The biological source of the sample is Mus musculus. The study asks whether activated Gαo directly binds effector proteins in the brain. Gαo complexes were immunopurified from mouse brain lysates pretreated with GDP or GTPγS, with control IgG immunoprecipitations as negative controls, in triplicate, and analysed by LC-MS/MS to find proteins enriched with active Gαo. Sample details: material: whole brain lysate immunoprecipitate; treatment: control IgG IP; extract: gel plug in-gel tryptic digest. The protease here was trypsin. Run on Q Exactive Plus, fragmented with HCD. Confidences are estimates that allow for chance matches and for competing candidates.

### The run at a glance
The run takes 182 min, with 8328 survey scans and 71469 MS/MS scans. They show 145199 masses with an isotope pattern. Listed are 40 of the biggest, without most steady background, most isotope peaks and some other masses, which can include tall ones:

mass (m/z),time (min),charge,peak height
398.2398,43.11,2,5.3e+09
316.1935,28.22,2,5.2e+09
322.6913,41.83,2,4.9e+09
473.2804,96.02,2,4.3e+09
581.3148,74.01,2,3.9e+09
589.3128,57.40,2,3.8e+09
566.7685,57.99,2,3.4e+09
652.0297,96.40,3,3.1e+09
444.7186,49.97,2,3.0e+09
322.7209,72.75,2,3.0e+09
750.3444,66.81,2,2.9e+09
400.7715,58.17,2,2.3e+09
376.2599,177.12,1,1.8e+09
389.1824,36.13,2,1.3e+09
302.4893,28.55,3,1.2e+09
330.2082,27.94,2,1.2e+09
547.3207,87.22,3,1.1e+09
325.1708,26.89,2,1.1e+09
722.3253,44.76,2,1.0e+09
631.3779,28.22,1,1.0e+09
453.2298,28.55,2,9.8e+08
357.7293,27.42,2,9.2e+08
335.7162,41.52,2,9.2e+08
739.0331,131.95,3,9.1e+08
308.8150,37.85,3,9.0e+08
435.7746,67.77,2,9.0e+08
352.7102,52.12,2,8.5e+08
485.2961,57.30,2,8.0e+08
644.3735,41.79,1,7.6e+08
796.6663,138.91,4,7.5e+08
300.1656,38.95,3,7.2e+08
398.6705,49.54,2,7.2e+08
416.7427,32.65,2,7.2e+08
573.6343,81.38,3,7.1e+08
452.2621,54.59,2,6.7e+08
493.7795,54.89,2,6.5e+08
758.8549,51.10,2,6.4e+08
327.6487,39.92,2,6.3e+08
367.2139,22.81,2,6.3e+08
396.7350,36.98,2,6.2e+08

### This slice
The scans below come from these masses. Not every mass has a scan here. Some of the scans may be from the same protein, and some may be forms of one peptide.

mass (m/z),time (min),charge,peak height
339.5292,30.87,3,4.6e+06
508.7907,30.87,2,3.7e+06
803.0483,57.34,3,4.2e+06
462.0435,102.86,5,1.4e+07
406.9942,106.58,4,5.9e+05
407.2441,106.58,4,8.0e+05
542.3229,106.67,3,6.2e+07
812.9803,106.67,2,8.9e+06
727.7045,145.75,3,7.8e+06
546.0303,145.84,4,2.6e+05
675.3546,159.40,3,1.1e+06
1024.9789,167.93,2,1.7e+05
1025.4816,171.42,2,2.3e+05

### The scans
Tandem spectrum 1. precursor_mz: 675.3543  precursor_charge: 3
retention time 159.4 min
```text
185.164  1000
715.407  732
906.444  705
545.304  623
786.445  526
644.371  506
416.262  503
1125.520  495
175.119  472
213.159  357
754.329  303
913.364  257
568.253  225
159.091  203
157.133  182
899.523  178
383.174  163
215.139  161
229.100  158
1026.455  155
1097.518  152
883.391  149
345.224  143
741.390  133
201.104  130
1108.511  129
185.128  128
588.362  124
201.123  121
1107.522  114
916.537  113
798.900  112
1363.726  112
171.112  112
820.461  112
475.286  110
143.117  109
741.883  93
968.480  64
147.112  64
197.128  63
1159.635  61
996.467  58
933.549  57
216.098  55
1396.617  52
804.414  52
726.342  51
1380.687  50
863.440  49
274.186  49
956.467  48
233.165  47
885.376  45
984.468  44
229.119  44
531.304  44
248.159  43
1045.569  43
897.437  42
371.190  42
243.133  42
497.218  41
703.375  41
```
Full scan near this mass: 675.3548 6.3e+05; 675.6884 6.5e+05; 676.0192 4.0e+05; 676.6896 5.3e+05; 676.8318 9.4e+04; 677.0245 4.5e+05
Peak identities:
175.119	y1 +R
274.186	y2 +V
345.224	y3 +A
416.262	y4 +A
545.304	y5 +E
644.371	y6 +V
715.407	y7 +A
786.445	y8 +A
899.523	y9 +L
798.900	y15++
906.444	y17++ +SQ
213.159	b2 +LV
883.391	b8
996.467	b9 +L
1125.520	b10 +E
1380.687	b13 +LAA
897.437	y17-H2O++
185.164	a2
968.480	a9
1097.518	a10
143.117	internal GL-CO
157.133	internal LA-CO
171.112	internal GL
185.128	internal LA
201.123	internal VE-CO
215.139	internal LE-CO
216.098	internal SQ
229.119	internal VE
243.133	internal LE
371.190	internal AAVE
Sequence: LVSQDNFGLELAAVEAAVR plus a sodium ion in place of a proton (+21.982 Da), site not determined
Chance of being right: 90%

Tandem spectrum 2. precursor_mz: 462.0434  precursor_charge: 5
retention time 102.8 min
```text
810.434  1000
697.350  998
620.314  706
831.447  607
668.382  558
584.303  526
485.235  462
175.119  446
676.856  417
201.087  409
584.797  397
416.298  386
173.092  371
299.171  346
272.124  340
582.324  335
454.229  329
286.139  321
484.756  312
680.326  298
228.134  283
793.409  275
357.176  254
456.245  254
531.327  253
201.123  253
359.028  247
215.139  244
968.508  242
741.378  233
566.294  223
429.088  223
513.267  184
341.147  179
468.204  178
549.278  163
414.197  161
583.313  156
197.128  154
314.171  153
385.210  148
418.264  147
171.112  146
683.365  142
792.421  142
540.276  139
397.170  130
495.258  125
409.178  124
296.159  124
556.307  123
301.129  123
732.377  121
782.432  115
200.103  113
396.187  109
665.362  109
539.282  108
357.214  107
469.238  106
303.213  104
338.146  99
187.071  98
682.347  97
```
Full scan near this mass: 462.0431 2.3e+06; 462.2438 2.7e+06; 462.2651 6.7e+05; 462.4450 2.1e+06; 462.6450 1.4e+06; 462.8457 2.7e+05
Peak identities:
175.119	y1 +R
303.213	y2 +K
416.298	y3 +I
531.327	y4 +D
668.382	y5 +H
831.447	y6 +Y
968.508	y7 +H
484.756	y7++
549.278	y8++ +E
584.797	y9++ +A
620.314	y10++ +A
676.856	y11++ +L
741.378	y12++ +E
228.134	b2 +VQ
299.171	b3 +A
513.267	b5 +VD
584.303	b6 +A
683.365	b7 +V
540.276	y8-H2O++
732.377	y12-H2O++
495.258	b5-H2O
566.294	b6-H2O
665.362	b7-H2O
556.307	a6
171.112	internal AV
173.092	internal AE-CO
187.071	internal DA
200.103	internal QA
201.087	internal AE
272.124	internal AAE
286.139	internal AVD
296.159	internal AEL-H2O
301.129	internal HY
314.171	internal AEL
338.146	internal AEH
357.176	internal AVDA
357.214	internal DIK
385.210	internal VDAV
414.197	internal QAVD
Sequence: VQAVDAVAAELAAEHYHDIKR
Chance of being right: 98%

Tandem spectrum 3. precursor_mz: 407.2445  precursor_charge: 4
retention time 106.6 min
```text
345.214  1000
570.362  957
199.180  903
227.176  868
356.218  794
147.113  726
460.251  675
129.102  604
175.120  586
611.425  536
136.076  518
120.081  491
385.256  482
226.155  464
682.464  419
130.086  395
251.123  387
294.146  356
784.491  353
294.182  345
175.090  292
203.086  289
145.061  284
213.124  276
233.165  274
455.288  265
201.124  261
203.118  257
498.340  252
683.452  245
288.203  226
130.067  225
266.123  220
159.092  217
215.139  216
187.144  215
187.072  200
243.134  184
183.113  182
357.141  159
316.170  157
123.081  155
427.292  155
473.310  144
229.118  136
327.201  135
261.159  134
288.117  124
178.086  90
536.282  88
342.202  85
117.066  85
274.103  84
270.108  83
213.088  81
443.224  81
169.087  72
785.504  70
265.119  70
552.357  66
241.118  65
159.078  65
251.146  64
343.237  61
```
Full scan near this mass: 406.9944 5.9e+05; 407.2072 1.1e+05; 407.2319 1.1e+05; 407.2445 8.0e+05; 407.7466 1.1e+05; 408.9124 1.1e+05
Peak identities:
147.113	y1 +K
345.214	y3 +PT
473.310	y4 +K
570.362	y5 +P
683.452	y6 +L
784.491	y7 +T
227.176	b2 +LL
356.218	b3 +E
455.288	b4 +V
129.102	y1-H2O
130.086	y1-NH3
327.201	y3-H2O
552.357	y5-H2O
199.180	a2
427.292	a4
270.108	internal GET-H2O
274.103	internal SGE
288.117	internal GET
342.202	internal LEV
Sequence: LLEVLSGETLPKPTK via the M+1 peak
Chance of being right: 99%

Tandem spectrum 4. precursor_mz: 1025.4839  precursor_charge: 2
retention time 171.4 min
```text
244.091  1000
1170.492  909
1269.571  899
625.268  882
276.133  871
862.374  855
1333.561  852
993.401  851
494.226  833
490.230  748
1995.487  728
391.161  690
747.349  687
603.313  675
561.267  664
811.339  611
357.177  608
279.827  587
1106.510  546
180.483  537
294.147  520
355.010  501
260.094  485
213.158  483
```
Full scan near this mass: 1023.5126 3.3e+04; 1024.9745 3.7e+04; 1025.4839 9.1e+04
Peak identities:
294.147	y2 +M(ox)K
494.226	y4 +AE
625.268	y5 +M
811.339	y6 +W
1170.492	y9 +LMD
1333.561	y10 +Y
490.230	b4
603.313	b5 +L
561.267	y5-CH4SO
747.349	y6-CH4SO
862.374	y7-CH4SO
357.177	internal QDL
391.161	internal FQD
Sequence: VFQDLLYLMDWMAEM(ox)K via the M+1 peak
Chance of being right: 99%

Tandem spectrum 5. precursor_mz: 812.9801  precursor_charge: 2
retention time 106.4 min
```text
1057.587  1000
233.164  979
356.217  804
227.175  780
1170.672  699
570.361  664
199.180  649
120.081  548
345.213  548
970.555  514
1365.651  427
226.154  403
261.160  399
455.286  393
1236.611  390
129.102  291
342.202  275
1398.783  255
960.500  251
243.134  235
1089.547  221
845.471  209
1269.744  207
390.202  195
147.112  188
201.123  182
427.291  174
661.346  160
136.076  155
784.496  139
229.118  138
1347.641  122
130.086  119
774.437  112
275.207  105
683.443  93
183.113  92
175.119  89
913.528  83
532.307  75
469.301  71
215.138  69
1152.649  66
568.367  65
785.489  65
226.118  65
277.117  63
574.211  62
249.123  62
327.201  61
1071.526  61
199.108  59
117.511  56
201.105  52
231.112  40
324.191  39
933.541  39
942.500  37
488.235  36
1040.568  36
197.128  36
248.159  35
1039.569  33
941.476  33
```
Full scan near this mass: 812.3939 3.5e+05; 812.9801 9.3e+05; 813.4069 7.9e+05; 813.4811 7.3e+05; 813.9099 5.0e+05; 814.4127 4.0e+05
Peak identities:
147.112	y1 +K
248.159	y2 +T
345.213	y3 +P
570.361	y5 +PK
683.443	y6 +L
784.496	y7 +T
913.528	y8 +E
970.555	y9 +G
1057.587	y10 +S
1170.672	y11 +L
1269.744	y12 +V
1398.783	y13 +E
227.175	b2 +LL
356.217	b3 +E
455.286	b4 +V
568.367	b5 +L
1152.649	b11
129.102	y1-H2O
130.086	y1-NH3
327.201	y3-H2O
1039.569	y10-H2O
1040.568	y10-NH3
199.180	a2
427.291	a4
183.113	internal LS-H2O
197.128	internal TL-H2O
199.108	internal PT
201.123	internal LS
215.138	internal TL
226.154	internal PK
229.118	internal EV
243.134	internal LE
324.191	internal LEV-H2O
342.202	internal LEV
Sequence: LLEVLSGETLPKPTK
Chance of being right: 99%

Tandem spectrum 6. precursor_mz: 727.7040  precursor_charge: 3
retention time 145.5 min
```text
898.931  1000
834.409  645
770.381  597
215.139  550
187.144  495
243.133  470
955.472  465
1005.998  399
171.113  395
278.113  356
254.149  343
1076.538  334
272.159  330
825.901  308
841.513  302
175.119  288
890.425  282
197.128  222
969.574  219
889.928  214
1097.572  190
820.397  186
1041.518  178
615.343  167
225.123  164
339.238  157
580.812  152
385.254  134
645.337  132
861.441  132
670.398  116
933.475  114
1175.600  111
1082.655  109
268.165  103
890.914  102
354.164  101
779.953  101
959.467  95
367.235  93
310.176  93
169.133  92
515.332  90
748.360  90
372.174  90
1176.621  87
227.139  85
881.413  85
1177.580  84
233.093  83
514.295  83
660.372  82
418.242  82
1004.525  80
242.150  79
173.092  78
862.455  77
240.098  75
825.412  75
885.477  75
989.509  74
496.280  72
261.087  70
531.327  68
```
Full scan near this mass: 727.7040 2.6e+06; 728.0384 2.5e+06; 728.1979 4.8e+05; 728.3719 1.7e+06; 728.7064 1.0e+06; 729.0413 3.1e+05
Peak identities:
175.119	y1 +R
580.812	y10++
645.337	y11++ +E
770.381	y13++ +SY
834.409	y14++ +Q
898.931	y15++ +E
955.472	y16++ +L
1005.998	y17++ +T
1041.518	y18++ +A
171.113	b2 +VA
272.159	b3 +T
670.398	y6-NH3
959.467	y8-NH3
825.412	y14-H2O++
825.901	y14-NH3++
889.928	y15-H2O++
890.425	y15-NH3++
254.149	b3-H2O
367.235	b4-H2O
496.280	b5-H2O
173.092	internal AT
187.144	internal TL-CO
197.128	internal TL-H2O
215.139	internal TL
225.123	internal LE-H2O
243.133	internal LE
Sequence: VATLEQSYEALC(cam)ELAATRR
Chance of being right: 99%

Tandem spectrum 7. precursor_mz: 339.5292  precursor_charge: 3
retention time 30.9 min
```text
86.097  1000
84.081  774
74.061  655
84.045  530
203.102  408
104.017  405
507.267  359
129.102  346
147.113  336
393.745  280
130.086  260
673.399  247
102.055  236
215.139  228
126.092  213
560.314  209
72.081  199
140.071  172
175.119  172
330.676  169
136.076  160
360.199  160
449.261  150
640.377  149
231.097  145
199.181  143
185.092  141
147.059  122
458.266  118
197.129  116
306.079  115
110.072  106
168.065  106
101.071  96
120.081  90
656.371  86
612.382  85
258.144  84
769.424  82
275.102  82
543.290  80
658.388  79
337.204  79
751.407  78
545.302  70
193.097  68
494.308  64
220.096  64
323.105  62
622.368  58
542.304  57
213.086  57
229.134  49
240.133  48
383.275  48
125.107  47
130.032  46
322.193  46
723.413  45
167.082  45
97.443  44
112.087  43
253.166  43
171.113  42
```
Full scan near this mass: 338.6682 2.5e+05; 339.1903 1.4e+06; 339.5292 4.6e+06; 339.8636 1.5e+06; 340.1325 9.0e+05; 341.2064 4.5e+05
Peak identities:
147.113	y1 +K
74.061	y1++
560.314	y4 +RQE
673.399	y5 +I
337.204	y5++
393.745	y6++ +L
458.266	y7++ +E
231.097	b2 +TE
129.102	y1-H2O
130.086	y1-NH3
258.144	y2-H2O
542.304	y4-H2O
543.290	y4-NH3
656.371	y5-NH3
449.261	y7-H2O++
213.086	b2-H2O
723.413	b6-H2O
203.102	a2
383.275	internal LIR
84.045	immonium E-H2O
84.081	immonium K-NH3
86.097	immonium L/I
101.071	immonium Q
102.055	immonium E
112.087	immonium R-NH3
Sequence: TELIRQEK
Chance of being right: 99%

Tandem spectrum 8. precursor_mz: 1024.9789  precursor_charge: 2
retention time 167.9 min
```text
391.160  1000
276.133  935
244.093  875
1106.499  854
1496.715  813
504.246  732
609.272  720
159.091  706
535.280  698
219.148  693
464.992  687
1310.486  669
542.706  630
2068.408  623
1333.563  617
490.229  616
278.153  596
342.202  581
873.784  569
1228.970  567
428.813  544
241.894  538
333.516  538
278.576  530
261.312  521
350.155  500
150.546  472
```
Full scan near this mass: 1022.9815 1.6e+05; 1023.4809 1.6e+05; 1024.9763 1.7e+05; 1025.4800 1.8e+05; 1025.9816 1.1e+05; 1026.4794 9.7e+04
Peak identities:
278.153	y2 +MK
609.272	y5 +MAE
1333.563	y10
490.229	b4
1106.499	y9-CH4SO
219.148	a2
342.202	internal DLL
391.160	internal FQD
504.246	internal FQDL
159.091	immonium W
Sequence: VFQDLLYLM(ox)DWMAEMK
Chance of being right: 90%

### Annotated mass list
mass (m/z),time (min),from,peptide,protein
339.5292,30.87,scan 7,TELIRQEK,Sptbn2
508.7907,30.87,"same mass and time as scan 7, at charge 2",TELIRQEK,Sptbn2
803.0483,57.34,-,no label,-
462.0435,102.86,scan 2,VQAVDAVAAELAAEHYHDIKR,Sptbn2
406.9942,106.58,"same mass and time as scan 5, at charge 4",LLEVLSGETLPKPTK,Sptbn2
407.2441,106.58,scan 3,LLEVLSGETLPKPTK via the M+1 peak,Sptbn2
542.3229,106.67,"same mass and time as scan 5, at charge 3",LLEVLSGETLPKPTK,Sptbn2
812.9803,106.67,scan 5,LLEVLSGETLPKPTK,Sptbn2
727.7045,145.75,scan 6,VATLEQSYEALC(cam)ELAATRR,Sptbn2
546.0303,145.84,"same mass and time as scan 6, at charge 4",VATLEQSYEALC(cam)ELAATRR,Sptbn2
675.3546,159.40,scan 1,"LVSQDNFGLELAAVEAAVR, carrying a sodium ion in place of a proton (+21.982 Da) at an undetermined site",Sptbn2
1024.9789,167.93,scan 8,VFQDLLYLM(ox)DWMAEMK,Sptbn2
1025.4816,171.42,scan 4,VFQDLLYLMDWMAEM(ox)K via the M+1 peak,Sptbn2

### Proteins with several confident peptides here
- Scans 1, 2, 3, 4, 5, 6, 7 and 8: 6 peptides of Spectrin beta chain (Sptbn2, Q68FG2). These scans cover residues 94-108, 415-422, 447-465, 481-501, 536-551 and 616-634 of its 2388 residues.